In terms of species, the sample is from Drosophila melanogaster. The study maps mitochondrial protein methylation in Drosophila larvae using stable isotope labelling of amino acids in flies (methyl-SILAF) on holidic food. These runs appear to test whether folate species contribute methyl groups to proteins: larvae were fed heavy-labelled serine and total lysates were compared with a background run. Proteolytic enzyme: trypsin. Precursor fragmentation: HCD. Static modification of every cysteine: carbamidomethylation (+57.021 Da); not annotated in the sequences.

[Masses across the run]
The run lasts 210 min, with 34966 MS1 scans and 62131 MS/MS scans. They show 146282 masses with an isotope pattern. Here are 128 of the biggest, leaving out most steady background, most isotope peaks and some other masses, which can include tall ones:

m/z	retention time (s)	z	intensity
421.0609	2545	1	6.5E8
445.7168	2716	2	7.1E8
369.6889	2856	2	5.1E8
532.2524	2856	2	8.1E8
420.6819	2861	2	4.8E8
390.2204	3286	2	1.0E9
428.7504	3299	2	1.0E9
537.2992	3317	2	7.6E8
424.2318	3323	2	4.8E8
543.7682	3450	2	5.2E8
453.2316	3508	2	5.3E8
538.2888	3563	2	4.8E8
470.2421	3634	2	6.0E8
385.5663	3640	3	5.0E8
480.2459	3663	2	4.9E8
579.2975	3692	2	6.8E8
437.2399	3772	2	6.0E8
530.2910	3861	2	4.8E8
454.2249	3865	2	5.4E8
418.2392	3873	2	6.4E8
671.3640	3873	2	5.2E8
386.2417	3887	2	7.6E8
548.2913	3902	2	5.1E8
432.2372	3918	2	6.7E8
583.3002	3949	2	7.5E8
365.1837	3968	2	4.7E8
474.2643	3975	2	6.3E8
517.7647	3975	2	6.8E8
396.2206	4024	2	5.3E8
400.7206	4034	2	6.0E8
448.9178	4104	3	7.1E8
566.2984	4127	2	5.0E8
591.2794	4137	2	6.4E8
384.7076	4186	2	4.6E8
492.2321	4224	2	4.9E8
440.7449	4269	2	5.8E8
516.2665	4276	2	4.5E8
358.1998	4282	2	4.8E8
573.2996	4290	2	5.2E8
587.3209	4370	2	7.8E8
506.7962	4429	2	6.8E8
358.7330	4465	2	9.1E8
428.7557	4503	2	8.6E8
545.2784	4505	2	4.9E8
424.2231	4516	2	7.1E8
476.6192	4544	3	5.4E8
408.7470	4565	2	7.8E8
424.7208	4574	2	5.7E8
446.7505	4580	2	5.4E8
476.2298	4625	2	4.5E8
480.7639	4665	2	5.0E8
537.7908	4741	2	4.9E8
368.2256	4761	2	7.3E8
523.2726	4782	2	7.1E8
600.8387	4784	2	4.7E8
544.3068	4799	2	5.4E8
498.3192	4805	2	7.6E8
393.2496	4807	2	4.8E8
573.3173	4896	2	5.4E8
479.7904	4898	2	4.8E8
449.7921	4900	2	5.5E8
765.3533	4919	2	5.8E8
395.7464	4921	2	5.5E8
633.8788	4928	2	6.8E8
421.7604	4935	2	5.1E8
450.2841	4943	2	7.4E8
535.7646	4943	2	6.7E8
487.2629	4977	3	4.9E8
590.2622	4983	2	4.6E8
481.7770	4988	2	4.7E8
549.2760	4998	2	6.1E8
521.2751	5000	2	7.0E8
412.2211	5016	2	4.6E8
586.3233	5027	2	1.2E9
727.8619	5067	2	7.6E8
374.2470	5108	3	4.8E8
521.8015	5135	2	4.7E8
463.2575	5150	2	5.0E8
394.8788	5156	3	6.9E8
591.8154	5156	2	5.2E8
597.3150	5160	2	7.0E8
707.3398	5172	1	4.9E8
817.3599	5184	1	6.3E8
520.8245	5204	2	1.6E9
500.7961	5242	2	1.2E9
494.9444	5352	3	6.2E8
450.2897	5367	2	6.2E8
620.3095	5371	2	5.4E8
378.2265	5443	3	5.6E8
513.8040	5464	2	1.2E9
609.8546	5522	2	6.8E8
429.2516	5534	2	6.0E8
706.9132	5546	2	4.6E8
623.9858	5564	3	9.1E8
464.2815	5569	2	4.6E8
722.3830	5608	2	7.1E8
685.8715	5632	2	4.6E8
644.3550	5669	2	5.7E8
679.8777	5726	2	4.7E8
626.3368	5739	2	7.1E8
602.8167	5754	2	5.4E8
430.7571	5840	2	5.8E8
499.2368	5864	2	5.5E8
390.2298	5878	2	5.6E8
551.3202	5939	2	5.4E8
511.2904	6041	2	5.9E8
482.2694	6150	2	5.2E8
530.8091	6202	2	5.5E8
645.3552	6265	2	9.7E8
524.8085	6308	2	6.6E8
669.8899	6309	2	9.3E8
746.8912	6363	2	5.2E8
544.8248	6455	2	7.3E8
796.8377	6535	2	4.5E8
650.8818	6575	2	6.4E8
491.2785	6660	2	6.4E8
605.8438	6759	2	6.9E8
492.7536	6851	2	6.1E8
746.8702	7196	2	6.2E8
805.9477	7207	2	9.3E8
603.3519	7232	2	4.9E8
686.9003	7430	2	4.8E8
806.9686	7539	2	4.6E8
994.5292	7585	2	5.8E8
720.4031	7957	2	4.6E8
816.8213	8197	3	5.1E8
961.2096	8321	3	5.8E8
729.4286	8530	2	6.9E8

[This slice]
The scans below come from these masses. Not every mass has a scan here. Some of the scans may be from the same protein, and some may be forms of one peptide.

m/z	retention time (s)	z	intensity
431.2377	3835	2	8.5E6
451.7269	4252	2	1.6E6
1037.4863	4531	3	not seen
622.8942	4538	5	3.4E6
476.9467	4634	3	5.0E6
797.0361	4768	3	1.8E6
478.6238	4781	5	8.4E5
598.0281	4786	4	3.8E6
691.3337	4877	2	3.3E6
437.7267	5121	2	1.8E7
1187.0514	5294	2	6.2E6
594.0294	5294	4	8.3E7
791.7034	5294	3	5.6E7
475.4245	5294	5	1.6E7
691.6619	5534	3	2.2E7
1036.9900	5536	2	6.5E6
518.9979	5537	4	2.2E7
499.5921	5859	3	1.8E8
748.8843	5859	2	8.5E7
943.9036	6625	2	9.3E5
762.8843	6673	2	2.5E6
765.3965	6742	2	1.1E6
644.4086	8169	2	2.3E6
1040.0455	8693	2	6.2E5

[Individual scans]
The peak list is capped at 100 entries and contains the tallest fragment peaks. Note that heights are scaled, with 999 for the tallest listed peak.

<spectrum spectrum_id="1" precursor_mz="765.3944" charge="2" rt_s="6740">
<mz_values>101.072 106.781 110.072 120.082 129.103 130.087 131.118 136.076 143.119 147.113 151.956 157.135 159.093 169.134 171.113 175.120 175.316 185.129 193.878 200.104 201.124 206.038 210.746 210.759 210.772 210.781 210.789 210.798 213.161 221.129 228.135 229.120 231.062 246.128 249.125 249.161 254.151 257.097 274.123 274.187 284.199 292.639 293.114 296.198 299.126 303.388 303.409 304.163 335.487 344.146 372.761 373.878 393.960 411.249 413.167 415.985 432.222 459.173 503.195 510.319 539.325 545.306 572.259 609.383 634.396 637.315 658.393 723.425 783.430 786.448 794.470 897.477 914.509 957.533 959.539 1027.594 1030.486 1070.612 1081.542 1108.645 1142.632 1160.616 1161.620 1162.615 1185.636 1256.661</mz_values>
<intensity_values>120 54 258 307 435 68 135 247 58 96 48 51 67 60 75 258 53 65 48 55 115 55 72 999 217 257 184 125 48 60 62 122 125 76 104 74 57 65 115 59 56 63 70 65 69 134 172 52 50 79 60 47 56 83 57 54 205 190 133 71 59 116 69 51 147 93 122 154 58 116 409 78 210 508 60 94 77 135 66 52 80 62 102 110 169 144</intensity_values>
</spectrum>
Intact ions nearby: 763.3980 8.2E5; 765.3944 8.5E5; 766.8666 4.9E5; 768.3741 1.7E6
Proposed peptide: LCNDLQQLIQER, 99%
From: Syndapin, isoform C (Synd, A0A0B4KH28)
Interpreted peaks:
mz,ion
175.120,y1
304.163,y2
432.222,y3
545.306,y4
658.393,y5
786.448,y6
914.509,y7
1027.594,y8
1256.661,y10
274.123,b2
503.195,b4
897.477,y7-17
1081.542,b9-17
246.128,a2
101.072,immonium Q

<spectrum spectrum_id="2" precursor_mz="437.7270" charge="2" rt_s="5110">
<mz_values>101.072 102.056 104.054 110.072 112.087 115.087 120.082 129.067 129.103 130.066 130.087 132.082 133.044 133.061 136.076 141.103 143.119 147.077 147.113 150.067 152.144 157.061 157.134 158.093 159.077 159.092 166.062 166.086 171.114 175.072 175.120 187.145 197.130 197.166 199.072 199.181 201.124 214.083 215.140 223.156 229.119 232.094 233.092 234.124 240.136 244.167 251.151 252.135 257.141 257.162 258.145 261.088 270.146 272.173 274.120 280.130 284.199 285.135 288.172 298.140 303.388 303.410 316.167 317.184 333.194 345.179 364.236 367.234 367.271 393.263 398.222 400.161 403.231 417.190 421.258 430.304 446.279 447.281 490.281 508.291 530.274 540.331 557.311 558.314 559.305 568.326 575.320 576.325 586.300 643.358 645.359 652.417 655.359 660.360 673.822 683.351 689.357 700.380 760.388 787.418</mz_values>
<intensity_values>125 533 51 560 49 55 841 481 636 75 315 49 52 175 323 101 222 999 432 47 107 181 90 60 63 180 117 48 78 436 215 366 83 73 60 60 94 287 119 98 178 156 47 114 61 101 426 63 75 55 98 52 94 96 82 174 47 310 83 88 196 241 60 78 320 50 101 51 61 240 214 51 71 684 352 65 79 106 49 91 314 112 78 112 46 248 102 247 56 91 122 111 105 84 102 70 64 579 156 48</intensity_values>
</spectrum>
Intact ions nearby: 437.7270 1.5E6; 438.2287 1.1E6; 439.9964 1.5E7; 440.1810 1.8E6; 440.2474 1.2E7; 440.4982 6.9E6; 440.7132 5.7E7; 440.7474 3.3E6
Proposed peptide: SSGIIHFN, 99%
From: RH19679p (COX7B, Q9VVG5)
Interpreted peaks:
mz,ion
133.061,y1
280.130,y2
417.190,y3
530.274,y4
643.358,y5
700.380,y6
787.418,y7
175.072,b2
232.094,b3
345.179,b4
400.161,y3-17
683.351,y6-17
157.061,b2-18
214.083,b3-18
147.077,a2
317.184,a4
240.136,internal SGI-18
258.145,internal SGI
284.199,internal GII
364.236,internal IIH
398.222,internal IHF
421.258,internal GIIH
110.072,immonium H
120.082,immonium F

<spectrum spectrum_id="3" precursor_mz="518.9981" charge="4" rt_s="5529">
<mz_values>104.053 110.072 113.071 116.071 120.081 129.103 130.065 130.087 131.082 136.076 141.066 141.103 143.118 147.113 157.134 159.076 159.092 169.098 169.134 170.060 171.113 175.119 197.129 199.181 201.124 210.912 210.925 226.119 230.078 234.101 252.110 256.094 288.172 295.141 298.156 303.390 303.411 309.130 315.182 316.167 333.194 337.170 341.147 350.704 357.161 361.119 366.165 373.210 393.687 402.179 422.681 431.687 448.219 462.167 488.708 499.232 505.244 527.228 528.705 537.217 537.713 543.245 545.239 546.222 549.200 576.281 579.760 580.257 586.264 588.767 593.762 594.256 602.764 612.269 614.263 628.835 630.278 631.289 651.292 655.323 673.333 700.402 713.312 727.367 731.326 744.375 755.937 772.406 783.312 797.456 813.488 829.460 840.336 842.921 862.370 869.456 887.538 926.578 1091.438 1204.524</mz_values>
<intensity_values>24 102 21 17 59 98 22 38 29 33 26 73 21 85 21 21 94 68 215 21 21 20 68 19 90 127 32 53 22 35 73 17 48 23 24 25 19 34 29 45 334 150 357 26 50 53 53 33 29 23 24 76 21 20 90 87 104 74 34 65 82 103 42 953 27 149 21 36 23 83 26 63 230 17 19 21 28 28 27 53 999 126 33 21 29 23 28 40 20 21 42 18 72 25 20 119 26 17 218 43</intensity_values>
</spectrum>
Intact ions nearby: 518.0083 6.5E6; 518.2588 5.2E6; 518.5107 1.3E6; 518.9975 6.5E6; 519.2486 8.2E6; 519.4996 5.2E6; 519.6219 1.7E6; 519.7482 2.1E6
Proposed peptide: GGHGPHSTMNDLPVPAGDWK, 99%
From: RH19679p (COX7B, Q9VVG5)
Interpreted peaks:
mz,ion
147.113,y1
333.194,y2
448.219,y3
505.244,y4
576.281,y5
673.333,y6
337.170,y6^2+
772.406,y7
869.456,y8
252.110,b3
309.130,b4
543.245,b6
630.278,b7
731.326,b8
366.165,b8^2+
862.370,b9
431.687,b9^2+
488.708,b10^2+
1091.438,b11
546.222,b11^2+
1204.524,b12
602.764,b12^2+
402.179,b12^3+
651.292,b13^2+
129.103,y1-18
130.087,y1-17
315.182,y2-18
316.167,y2-17
655.323,y6-18
234.101,b3-18
612.269,b7-18
713.312,b8-18
357.161,b8-18^2+
422.681,b9-18^2+
537.217,b11-18^2+
537.713,b11-17^2+
593.762,b12-18^2+
594.256,b12-17^2+
141.103,internal PA-28
169.098,internal PA
169.134,internal PV-28
197.129,internal PV
226.119,internal PAG
230.078,internal ND
341.147,internal PAGD
361.119,internal MND
462.167,internal TMND
527.228,internal PAGDW
104.053,immonium M
110.072,immonium H
159.092,immonium W

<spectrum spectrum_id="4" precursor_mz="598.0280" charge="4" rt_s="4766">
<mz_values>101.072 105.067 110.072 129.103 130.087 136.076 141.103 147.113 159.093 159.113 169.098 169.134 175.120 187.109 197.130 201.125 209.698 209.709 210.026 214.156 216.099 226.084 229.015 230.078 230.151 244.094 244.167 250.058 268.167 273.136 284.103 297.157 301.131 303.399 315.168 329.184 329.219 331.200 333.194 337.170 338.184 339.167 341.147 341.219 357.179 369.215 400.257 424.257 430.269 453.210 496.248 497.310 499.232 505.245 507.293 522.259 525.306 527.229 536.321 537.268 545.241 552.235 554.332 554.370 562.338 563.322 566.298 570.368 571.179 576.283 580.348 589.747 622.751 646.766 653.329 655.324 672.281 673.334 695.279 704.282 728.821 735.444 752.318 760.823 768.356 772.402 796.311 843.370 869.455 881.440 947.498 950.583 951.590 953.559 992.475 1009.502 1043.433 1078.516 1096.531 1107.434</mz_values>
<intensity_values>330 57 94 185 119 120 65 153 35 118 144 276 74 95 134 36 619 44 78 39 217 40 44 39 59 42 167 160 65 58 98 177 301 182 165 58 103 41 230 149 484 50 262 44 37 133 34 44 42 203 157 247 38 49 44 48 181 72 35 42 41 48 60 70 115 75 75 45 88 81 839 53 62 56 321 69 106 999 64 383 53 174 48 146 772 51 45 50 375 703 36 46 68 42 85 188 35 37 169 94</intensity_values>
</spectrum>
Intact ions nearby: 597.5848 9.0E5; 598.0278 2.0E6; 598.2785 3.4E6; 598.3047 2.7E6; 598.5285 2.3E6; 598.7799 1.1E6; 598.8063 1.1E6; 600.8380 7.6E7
Against scan 3, this peptide measures about 316.12 Da heavier. Shared peaks include that scan's y1, y2, y4, y5, y6, y6^2+, y7 and y8. Shifted by that mass, divided by the ion's charge: scan 3's b9^2+ to 589.747 (b11^2+ here), b10^2+ to 646.766 (b12^2+ here), b11^2+ to 704.282 (b13^2+ here), b12^2+ to 760.823 (b14^2+ here).
Proposed peptide: YHGGHGPHSTM[Oxidation]NDLPVPAGDWK, 99%
From: RH19679p (COX7B, Q9VVG5)
Interpreted peaks:
mz,ion
147.113,y1
333.194,y2
505.245,y4
576.283,y5
673.334,y6
337.170,y6^2+
772.402,y7
869.455,y8
301.131,b2
552.235,b5
843.370,b8
589.747,b11^2+
646.766,b12^2+
704.282,b13^2+
760.823,b14^2+
129.103,y1-18
130.087,y1-17
216.099,y3-17^2+
655.324,y6-18
695.279,b13-18^2+
752.318,b14-17^2+
273.136,a2
244.094,internal AGD
268.167,internal VPA
341.147,internal PAGD
527.229,internal PAGDW
537.268,internal PVPAGD
110.072,immonium H
136.076,immonium Y
159.093,immonium W

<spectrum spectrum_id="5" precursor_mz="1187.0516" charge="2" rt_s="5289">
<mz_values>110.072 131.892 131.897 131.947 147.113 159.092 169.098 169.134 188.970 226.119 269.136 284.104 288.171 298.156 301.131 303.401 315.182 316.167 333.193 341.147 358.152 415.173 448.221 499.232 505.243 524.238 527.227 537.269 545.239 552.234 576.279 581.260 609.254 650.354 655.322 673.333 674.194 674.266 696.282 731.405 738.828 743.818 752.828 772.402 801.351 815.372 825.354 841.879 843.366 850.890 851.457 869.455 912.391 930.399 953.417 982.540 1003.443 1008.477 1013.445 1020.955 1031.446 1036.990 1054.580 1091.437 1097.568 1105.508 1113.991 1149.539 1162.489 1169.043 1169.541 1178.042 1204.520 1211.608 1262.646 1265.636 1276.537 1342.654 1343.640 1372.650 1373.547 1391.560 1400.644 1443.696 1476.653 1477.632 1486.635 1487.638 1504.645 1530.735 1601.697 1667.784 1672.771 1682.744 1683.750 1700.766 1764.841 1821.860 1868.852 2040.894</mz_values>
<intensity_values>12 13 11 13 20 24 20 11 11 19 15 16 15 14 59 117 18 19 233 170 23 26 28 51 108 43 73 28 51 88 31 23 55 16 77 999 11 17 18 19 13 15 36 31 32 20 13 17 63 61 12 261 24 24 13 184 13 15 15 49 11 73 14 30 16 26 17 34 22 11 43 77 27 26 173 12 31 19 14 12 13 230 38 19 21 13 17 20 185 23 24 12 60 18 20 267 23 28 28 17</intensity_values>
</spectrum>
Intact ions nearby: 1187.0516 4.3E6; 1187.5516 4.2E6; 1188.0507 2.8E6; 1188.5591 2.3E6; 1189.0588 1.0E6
Compared with scan 4, this peptide measures about 15.99 Da lighter. Recurring here: that scan's b8, y1, y2, y4, y5, y6, y7 and y8. Shifted by that mass, divided by the ion's charge: scan 4's b13^2+ to 696.282, b14^2+ to 752.828.
Proposed peptide: YHGGHGPHSTMNDLPVPAGDWK, 99%
From: RH19679p (COX7B, Q9VVG5)
Interpreted peaks:
mz,ion
147.113,y1
333.193,y2
448.221,y3
505.243,y4
576.279,y5
673.333,y6
772.402,y7
869.455,y8
982.540,y9
1097.568,y10
1211.608,y11
1342.654,y12
1443.696,y13
1530.735,y14
1667.784,y15
1764.841,y16
1821.860,y17
1008.477,y19^2+
1036.990,y20^2+
1105.508,y21^2+
301.131,b2
358.152,b3
415.173,b4
552.234,b5
609.254,b6
843.366,b8
930.399,b9
1031.446,b10
1162.489,b11
1276.537,b12
1391.560,b13
696.282,b13^2+
1504.645,b14
752.828,b14^2+
1601.697,b15
801.351,b15^2+
1700.766,b16
850.890,b16^2+
1868.852,b18
2040.894,b20
1020.955,b20^2+
1113.991,b21^2+
315.182,y2-18
316.167,y2-17
655.322,y6-18
825.354,b8-18
912.391,b9-18
1013.445,b10-18
1373.547,b13-18
1486.635,b14-18
743.818,b14-18^2+
1682.744,b16-18
1683.750,b16-17
841.879,b16-18^2+
524.238,a5
581.260,a6
815.372,a8
1476.653,a14
1672.771,a16
1178.042,parent-18^2+
169.098,internal PA
226.119,internal PAG
341.147,internal PAGD
527.227,internal PAGDW
537.269,internal PVPAGD
110.072,immonium H
159.092,immonium W
1487.638,b14-18 isotope

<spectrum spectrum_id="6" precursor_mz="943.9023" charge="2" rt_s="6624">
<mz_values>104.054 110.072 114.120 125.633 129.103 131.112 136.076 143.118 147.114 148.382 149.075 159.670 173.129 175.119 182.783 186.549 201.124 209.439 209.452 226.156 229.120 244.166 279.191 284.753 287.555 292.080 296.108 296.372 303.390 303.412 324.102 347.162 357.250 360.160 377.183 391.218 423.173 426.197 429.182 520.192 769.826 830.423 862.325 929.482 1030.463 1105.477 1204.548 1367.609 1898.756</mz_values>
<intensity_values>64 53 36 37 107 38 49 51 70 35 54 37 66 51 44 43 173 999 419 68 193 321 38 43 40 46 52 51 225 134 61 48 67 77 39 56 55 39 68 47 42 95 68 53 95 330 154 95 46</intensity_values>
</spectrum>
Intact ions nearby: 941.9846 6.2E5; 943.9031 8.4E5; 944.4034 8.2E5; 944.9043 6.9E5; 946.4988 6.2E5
Proposed peptide: DLMCYVCDNCAQLPK, 99%
From: GH17475p (Dmel\CG7778, Q9VLN8)
Interpreted peaks:
mz,ion
147.114,y1
244.166,y2
357.250,y3
830.423,y7
1105.477,y9
1204.548,y10
1367.609,y11
229.120,b2
360.160,b3
520.192,b4
129.103,y1-18
226.156,y2-18
201.124,a2
423.173,internal CYV
104.054,immonium M
136.076,immonium Y

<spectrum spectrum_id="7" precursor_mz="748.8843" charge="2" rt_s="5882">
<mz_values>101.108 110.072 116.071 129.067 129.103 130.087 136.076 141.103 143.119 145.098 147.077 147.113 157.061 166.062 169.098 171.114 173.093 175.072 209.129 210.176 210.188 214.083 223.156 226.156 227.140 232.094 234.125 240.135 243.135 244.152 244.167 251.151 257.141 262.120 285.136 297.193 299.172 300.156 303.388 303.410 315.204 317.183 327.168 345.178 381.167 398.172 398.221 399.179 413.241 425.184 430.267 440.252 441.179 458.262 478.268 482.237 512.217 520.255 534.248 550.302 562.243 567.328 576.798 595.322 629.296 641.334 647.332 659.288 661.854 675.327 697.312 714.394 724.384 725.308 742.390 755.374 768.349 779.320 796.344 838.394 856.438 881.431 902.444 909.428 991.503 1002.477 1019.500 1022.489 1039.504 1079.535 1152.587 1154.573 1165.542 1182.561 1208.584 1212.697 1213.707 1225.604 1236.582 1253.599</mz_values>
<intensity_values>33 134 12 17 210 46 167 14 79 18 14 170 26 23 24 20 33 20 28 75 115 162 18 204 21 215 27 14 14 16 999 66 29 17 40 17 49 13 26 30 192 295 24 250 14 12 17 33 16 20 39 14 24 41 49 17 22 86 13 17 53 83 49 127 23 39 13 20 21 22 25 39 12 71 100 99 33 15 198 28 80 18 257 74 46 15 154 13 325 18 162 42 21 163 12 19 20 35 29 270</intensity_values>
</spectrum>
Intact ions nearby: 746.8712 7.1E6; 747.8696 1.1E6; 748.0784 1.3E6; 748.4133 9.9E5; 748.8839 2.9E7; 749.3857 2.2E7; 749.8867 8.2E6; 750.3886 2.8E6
Compared with scan 2, this peptide measures about 622.31 Da heavier. Recurring here: scan 2's b2, b3 and b4. Shifted by that mass: scan 2's y1 to 755.374 (y6 here), y2 to 902.444 (y7 here), y3 to 1039.504 (y8 here), y4 to 1152.587 (y9 here).
Proposed peptide: SSGIIHFNYYAPK, 99%
From: RH19679p (COX7B, Q9VVG5)
Interpreted peaks:
mz,ion
147.113,y1
244.167,y2
315.204,y3
478.268,y4
641.334,y5
755.374,y6
902.444,y7
1039.504,y8
520.255,y8^2+
1152.587,y9
576.798,y9^2+
661.854,y11^2+
175.072,b2
232.094,b3
345.178,b4
458.262,b5
595.322,b6
742.390,b7
856.438,b8
1019.500,b9
1182.561,b10
1253.599,b11
129.103,y1-18
130.087,y1-17
226.156,y2-18
227.140,y2-17
297.193,y3-18
157.061,b2-18
214.083,b3-18
327.168,b4-18
440.252,b5-18
724.384,b7-18
1002.477,b9-17
1165.542,b10-17
1236.582,b11-17
147.077,a2
317.183,a4
430.267,a5
567.328,a6
714.394,a7
991.503,a9
1154.573,a10
1225.604,a11
141.103,internal AP-28
143.119,internal GI-28
169.098,internal AP
171.114,internal GI
223.156,internal IH-28
234.125,internal FN-28
251.151,internal IH
257.141,internal HF-28
262.120,internal FN
285.136,internal HF
398.172,internal YYA
398.221,internal IHF
399.179,internal HFN
425.184,internal FNY
441.179,internal NYY
512.217,internal NYYA
562.243,internal HFNY
101.108,immonium K
110.072,immonium H
136.076,immonium Y

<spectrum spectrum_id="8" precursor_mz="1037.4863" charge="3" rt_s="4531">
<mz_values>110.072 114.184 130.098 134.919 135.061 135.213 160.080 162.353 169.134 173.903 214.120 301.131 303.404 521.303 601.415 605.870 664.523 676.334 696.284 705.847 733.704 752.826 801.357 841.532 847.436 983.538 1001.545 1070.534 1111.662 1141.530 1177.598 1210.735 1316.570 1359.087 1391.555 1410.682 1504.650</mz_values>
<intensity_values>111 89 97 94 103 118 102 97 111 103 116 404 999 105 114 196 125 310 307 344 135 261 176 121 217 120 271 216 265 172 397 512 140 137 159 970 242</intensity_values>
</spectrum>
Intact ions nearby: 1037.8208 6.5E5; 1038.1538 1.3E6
Relative to scan 5, the neutral mass is about 737.35 Da heavier. The peaks in common include that scan's b2, b13, b13^2+, b14, b14^2+ and b15^2+. Shifted by that mass: scan 5's y2 to 1070.534 (y8 here), y6 to 1410.682 (y12 here).
Proposed peptide: YHGGHGPHSTMNDLPVPAGDWKEQHSQK, 60%
From: RH19679p (COX7B, Q9VVG5), if the peptide is right
Interpreted peaks:
mz,ion
1070.534,y8
1410.682,y12
705.847,y12^2+
301.131,b2
1391.555,b13
696.284,b13^2+
1504.650,b14
752.826,b14^2+
801.357,b15^2+
110.072,immonium H

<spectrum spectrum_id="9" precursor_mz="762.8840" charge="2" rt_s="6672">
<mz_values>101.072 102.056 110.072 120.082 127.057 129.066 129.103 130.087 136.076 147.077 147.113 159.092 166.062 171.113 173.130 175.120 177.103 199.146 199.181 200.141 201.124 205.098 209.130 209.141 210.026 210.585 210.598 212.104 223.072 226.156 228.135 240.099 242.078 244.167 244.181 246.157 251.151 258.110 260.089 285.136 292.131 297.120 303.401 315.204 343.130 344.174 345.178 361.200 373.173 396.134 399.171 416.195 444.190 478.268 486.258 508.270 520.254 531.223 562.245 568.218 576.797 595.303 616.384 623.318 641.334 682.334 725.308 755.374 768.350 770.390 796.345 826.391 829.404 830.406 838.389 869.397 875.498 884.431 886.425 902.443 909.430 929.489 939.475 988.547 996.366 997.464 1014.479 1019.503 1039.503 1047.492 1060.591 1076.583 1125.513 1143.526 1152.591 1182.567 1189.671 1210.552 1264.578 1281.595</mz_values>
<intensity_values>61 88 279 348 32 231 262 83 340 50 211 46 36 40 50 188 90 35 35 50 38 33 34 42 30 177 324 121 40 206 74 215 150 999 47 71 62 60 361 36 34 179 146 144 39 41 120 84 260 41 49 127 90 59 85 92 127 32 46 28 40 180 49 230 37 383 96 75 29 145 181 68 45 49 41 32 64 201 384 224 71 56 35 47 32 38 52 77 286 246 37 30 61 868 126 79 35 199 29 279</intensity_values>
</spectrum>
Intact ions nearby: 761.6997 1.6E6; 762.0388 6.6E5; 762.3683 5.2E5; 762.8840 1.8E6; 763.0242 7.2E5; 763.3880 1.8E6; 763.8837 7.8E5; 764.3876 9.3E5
Against scan 7, this peptide measures about 28.00 Da heavier. The peaks in common include that scan's y4, y5, y6, y7, y8, y8^2+, y9 and y9^2+. Shifted by that mass: that scan's b3 to 260.089, b4 to 373.173, b5 to 486.258, b6 to 623.318, b7 to 770.390.
Proposed peptide: [Formyl]-SSGIIHFNYYAPK, 85%
From: RH19679p (COX7B, Q9VVG5)
Interpreted peaks:
mz,ion
147.113,y1
244.167,y2
315.204,y3
478.268,y4
641.334,y5
755.374,y6
902.443,y7
1039.503,y8
520.254,y8^2+
1152.591,y9
576.797,y9^2+
260.089,b3
373.173,b4
486.258,b5
623.318,b6
770.390,b7
884.431,b8
1047.492,b9
1210.552,b10
1281.595,b11
129.103,y1-18
130.087,y1-17
226.156,y2-18
242.078,b3-18
1264.578,b11-17
345.178,a4
1019.503,a9
1182.567,a10
171.113,internal GI
251.151,internal IH
285.136,internal HF
562.245,internal HFNY
110.072,immonium H
120.082,immonium F
136.076,immonium Y

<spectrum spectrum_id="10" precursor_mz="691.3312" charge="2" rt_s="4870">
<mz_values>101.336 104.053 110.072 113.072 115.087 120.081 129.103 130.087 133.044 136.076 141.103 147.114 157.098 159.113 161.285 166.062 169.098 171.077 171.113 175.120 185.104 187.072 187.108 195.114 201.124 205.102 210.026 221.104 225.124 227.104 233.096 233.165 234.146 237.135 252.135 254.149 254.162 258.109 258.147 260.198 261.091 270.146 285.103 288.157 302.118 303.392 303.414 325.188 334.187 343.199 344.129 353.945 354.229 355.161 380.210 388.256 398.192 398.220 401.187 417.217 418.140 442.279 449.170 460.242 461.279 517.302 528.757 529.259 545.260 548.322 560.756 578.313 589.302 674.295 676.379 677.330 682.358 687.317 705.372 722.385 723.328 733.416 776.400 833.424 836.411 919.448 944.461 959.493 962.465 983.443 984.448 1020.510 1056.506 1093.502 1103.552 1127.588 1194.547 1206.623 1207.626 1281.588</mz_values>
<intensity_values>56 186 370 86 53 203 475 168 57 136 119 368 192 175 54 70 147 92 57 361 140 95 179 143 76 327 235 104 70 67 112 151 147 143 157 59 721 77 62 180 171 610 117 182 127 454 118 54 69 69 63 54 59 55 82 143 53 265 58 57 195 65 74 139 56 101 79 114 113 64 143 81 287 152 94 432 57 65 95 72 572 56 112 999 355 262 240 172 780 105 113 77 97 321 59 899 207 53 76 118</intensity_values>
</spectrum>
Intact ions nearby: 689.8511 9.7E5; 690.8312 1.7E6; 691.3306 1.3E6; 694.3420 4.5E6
Proposed peptide: VSTMEGVCEQLK at M+1, 99%
From: GH17475p (Dmel\CG7778, Q9VLN8)
Interpreted peaks:
mz,ion
147.114,y1
260.198,y2
388.256,y3
517.302,y4
677.330,y5
776.400,y6
833.424,y7
417.217,y7^2+
962.465,y8
1093.502,y9
1194.547,y10
1281.588,y11
187.108,b2
288.157,b3
129.103,y1-18
130.087,y1-17
944.461,y8-18
169.098,b2-18
270.146,b3-18
401.187,b4-18
159.113,a2
418.140,internal CEQ
449.170,internal STME
104.053,immonium M
133.044,immonium C(cam)

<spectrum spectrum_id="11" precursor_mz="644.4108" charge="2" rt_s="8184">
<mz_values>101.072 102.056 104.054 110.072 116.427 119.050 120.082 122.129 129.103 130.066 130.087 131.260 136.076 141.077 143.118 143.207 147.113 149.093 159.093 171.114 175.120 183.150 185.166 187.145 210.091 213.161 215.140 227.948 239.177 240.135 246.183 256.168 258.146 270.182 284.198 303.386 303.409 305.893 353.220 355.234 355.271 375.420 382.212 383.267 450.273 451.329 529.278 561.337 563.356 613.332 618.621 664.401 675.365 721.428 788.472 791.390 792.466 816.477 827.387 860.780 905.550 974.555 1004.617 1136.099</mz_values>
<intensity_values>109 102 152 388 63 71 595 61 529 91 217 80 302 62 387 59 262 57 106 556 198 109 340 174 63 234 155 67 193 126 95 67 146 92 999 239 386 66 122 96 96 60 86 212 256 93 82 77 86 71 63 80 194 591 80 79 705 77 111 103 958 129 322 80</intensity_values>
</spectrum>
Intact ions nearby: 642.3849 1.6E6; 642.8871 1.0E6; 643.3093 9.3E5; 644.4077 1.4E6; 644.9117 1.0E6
Proposed peptide: GILVLAGTIGFVK, 99%
From: RH19679p (COX7B, Q9VVG5)
Interpreted peaks:
mz,ion
147.113,y1
246.183,y2
450.273,y4
563.356,y5
664.401,y6
721.428,y7
792.466,y8
905.550,y9
1004.617,y10
171.114,b2
284.198,b3
383.267,b4
129.103,y1-18
130.087,y1-17
143.118,a2
355.271,a4
185.166,internal LV-28
187.145,internal TI-28
213.161,internal LV
215.140,internal TI
120.082,immonium F

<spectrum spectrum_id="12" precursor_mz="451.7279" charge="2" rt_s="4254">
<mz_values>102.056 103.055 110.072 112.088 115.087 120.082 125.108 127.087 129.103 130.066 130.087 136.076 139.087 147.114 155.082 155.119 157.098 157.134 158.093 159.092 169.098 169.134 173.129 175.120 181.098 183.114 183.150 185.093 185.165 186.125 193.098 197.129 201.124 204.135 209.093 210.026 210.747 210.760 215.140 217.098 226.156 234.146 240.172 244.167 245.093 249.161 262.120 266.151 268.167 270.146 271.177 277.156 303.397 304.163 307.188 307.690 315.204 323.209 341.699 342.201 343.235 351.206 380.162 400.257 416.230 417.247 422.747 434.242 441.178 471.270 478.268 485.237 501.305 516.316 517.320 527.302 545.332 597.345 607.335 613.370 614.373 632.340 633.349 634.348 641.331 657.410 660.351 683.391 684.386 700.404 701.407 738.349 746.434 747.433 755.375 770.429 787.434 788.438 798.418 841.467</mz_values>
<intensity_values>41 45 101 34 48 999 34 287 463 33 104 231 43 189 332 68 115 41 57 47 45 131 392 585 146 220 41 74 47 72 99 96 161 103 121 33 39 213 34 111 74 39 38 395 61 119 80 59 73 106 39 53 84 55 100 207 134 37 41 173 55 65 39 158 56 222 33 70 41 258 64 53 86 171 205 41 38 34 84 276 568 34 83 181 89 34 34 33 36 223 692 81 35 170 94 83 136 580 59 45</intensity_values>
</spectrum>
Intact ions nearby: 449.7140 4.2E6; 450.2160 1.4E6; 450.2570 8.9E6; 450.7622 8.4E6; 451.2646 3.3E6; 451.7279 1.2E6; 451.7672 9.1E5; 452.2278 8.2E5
Compared with scan 7, the neutral mass is about 594.31 Da lighter. The peaks in common include scan 7's y1, y2, y3, y4, y5 and y6. Shifted by that mass: that scan's b8 to 262.120 (b2 here).
Proposed peptide: FNYYAPK, 98%
From: RH19679p (COX7B, Q9VVG5)
Interpreted peaks:
mz,ion
147.114,y1
244.167,y2
315.204,y3
478.268,y4
641.331,y5
755.375,y6
262.120,b2
129.103,y1-18
130.087,y1-17
226.156,y2-18
738.349,y6-17
245.093,b2-17
120.082,immonium F
136.076,immonium Y

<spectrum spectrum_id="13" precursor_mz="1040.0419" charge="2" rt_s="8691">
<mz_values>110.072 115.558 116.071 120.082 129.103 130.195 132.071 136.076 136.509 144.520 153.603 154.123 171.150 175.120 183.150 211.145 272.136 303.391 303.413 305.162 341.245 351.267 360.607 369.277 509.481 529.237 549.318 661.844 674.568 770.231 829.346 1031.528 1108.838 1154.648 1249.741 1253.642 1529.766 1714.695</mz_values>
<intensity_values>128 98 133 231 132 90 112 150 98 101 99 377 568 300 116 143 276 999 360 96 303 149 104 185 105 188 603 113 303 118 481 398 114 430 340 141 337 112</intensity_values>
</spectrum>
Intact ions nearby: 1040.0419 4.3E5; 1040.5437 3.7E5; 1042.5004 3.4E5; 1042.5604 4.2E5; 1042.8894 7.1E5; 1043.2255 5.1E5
Proposed peptide: unidentified

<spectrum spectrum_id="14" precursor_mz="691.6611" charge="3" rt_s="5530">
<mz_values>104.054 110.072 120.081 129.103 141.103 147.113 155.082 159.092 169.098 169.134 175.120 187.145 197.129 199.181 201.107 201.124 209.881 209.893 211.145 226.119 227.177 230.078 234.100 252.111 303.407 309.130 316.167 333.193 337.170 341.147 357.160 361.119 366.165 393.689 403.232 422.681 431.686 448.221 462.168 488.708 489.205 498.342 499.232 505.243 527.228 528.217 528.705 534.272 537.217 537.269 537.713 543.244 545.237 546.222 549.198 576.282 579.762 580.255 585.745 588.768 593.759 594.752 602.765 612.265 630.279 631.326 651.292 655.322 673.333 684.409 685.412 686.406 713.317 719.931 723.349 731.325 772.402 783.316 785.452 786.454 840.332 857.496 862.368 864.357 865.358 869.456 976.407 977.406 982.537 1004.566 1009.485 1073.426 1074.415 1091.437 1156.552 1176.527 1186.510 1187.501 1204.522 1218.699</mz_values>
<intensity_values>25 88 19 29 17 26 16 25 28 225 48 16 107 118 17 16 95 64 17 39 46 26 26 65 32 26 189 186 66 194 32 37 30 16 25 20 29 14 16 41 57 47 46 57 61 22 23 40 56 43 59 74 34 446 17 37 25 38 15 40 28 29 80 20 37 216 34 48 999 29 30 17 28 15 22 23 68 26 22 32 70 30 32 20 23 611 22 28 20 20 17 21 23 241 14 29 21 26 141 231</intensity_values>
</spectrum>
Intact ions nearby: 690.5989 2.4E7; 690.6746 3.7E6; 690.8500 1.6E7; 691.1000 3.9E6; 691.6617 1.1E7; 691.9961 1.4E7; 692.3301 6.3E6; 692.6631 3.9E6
Same neutral mass as scan 3, in a different charge state and at about the same time. Recurring here: scan 3's y2, y3, y4, y5, y6, y6^2+, y7 and y8.
Proposed peptide: GGHGPHSTMNDLPVPAGDWK, 99%
From: RH19679p (COX7B, Q9VVG5)
Interpreted peaks:
mz,ion
147.113,y1
333.193,y2
448.221,y3
505.243,y4
576.282,y5
673.333,y6
337.170,y6^2+
772.402,y7
869.456,y8
982.537,y9
252.111,b3
309.130,b4
543.244,b6
630.279,b7
731.325,b8
366.165,b8^2+
862.368,b9
431.686,b9^2+
976.407,b10
488.708,b10^2+
1091.437,b11
546.222,b11^2+
1204.522,b12
602.765,b12^2+
651.292,b13^2+
129.103,y1-18
316.167,y2-17
655.322,y6-18
234.100,b3-18
612.265,b7-18
713.317,b8-18
357.160,b8-18^2+
422.681,b9-18^2+
1073.426,b11-18
1074.415,b11-17
537.217,b11-18^2+
537.713,b11-17^2+
1186.510,b12-18
1187.501,b12-17
593.759,b12-18^2+
1176.527,a12
141.103,internal PA-28
155.082,internal GP
169.098,internal PA
169.134,internal PV-28
197.129,internal PV
211.145,internal LP
226.119,internal PAG
230.078,internal ND
341.147,internal PAGD
361.119,internal MND
462.168,internal TMND
527.228,internal PAGDW
537.269,internal PVPAGD
104.054,immonium M
110.072,immonium H
159.092,immonium W

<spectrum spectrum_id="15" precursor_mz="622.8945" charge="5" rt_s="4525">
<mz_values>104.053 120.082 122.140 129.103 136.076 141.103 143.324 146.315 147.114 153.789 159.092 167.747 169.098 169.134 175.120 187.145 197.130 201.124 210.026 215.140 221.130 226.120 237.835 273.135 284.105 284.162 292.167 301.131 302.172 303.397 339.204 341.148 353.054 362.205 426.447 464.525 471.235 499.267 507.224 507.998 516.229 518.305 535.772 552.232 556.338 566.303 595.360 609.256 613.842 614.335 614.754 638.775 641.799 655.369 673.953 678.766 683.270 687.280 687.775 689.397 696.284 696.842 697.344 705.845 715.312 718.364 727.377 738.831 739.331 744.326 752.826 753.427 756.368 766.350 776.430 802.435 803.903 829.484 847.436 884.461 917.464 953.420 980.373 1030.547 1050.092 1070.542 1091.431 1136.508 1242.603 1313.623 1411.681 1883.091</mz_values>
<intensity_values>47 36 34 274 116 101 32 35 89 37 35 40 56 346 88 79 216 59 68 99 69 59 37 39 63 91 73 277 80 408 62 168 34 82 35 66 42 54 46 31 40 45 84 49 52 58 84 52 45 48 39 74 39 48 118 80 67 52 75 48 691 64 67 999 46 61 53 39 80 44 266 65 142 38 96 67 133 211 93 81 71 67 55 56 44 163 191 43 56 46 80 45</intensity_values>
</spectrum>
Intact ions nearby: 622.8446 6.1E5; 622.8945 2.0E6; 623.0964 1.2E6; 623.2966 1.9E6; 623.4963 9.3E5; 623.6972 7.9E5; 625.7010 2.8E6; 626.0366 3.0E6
Relative to scan 5, the neutral mass is about 737.35 Da heavier. The peaks in common include scan 5's b2, b5, b6, b13^2+, b14^2+ and y1. Shifted by that mass: scan 5's y2 to 1070.542 (y8 here), y4 to 1242.603 (y10 here), y5 to 1313.623 (y11 here).
Proposed peptide: YHGGHGPHSTMNDLPVPAGDWKEQHSQK, 99%
From: RH19679p (COX7B, Q9VVG5)
Interpreted peaks:
mz,ion
147.114,y1
362.205,y3
499.267,y4
756.368,y6
884.461,y7
1070.542,y8
535.772,y8^2+
1242.603,y10
1313.623,y11
705.845,y12^2+
803.903,y14^2+
301.131,b2
552.232,b5
609.256,b6
516.229,b10^2+
638.775,b12^2+
696.284,b13^2+
464.525,b13^3+
752.826,b14^2+
129.103,y1-18
739.331,y6-17
696.842,y12-18^2+
507.224,b10-18^2+
687.280,b13-18^2+
687.775,b13-17^2+
273.135,a2
141.103,internal PA-28
169.098,internal PA
169.134,internal PV-28
197.130,internal PV
226.120,internal PAG
341.148,internal PAGD
104.053,immonium M
136.076,immonium Y
159.092,immonium W
697.344,y12-18^2+ isotope

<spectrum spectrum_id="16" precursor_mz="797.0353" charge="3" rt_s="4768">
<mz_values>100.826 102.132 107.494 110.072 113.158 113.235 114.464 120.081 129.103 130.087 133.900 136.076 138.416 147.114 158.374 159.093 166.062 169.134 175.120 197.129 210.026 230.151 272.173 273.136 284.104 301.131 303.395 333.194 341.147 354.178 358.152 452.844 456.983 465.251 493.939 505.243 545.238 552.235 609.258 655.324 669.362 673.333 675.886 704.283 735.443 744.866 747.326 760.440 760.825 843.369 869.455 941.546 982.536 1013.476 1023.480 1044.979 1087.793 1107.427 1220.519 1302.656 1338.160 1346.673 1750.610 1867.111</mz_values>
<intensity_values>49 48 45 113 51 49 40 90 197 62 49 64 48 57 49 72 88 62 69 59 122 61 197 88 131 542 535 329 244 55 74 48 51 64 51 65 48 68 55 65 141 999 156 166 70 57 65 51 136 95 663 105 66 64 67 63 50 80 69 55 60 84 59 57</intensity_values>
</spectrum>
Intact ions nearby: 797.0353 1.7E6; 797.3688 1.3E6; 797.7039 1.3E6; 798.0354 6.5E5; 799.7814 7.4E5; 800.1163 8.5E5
The same neutral mass as scan 4, in a different charge state and at about the same time. Recurring here: scan 4's b8, b13^2+, b14^2+, y1, y2, y4, y6 and y8.
Proposed peptide: YHGGHGPHSTM[Oxidation]NDLPVPAGDWK, 99%
From: RH19679p (COX7B, Q9VVG5)
Interpreted peaks:
mz,ion
147.114,y1
333.194,y2
505.243,y4
673.333,y6
869.455,y8
982.536,y9
1044.979,y20^2+
301.131,b2
358.152,b3
552.235,b5
609.258,b6
843.369,b8
704.283,b13^2+
760.825,b14^2+
129.103,y1-18
130.087,y1-17
655.324,y6-18
273.136,a2
169.134,internal PV-28
197.129,internal PV
341.147,internal PAGD
110.072,immonium H
136.076,immonium Y
159.093,immonium W

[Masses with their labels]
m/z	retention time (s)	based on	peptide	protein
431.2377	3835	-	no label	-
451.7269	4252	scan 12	FNYYAPK	COX7B
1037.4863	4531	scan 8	YHGGHGPHSTMNDLPVPAGDWKEQHSQK (uncertain)	COX7B, if the peptide is right
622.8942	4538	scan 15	YHGGHGPHSTMNDLPVPAGDWKEQHSQK	COX7B
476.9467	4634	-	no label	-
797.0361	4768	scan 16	YHGGHGPHSTM[Oxidation]NDLPVPAGDWK	COX7B
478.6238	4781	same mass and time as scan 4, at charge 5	YHGGHGPHSTM[Oxidation]NDLPVPAGDWK	COX7B
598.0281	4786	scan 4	YHGGHGPHSTM[Oxidation]NDLPVPAGDWK	COX7B
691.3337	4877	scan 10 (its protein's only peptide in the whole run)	VSTMEGVCEQLK at M+1	GH17475p (Q9VLN8) (rests on one peptide)
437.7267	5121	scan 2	SSGIIHFN	COX7B
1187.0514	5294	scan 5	YHGGHGPHSTMNDLPVPAGDWK	COX7B
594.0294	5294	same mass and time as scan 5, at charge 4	YHGGHGPHSTMNDLPVPAGDWK	COX7B
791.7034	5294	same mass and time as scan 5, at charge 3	YHGGHGPHSTMNDLPVPAGDWK	COX7B
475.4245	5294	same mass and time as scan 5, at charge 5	YHGGHGPHSTMNDLPVPAGDWK	COX7B
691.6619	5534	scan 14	GGHGPHSTMNDLPVPAGDWK	COX7B
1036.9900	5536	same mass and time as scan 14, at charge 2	GGHGPHSTMNDLPVPAGDWK	COX7B
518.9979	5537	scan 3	GGHGPHSTMNDLPVPAGDWK	COX7B
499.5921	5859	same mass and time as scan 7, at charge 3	SSGIIHFNYYAPK	COX7B
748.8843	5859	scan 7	SSGIIHFNYYAPK	COX7B
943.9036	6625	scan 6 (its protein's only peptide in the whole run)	DLMCYVCDNCAQLPK	GH17475p (Q9VLN8) (rests on one peptide)
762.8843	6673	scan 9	[Formyl]-SSGIIHFNYYAPK	COX7B
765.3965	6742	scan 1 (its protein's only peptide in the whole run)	LCNDLQQLIQER	Synd (rests on one peptide)
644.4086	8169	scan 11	GILVLAGTIGFVK	COX7B
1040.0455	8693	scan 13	no label	-

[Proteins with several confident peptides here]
- Scans 2, 3, 4, 5, 7, 9, 11, 12, 14, 15 and 16: 7 peptides of RH19679p (COX7B, Q9VVG5). These scans cover residues 24-51 and 62-87 of its 90 residues. Scan 8 may belong here too.
- Scans 6 and 10: 2 peptides of GH17475p (Dmel\CG7778, Q9VLN8). These scans cover residues 25-39 and 213-224 of its 269 residues.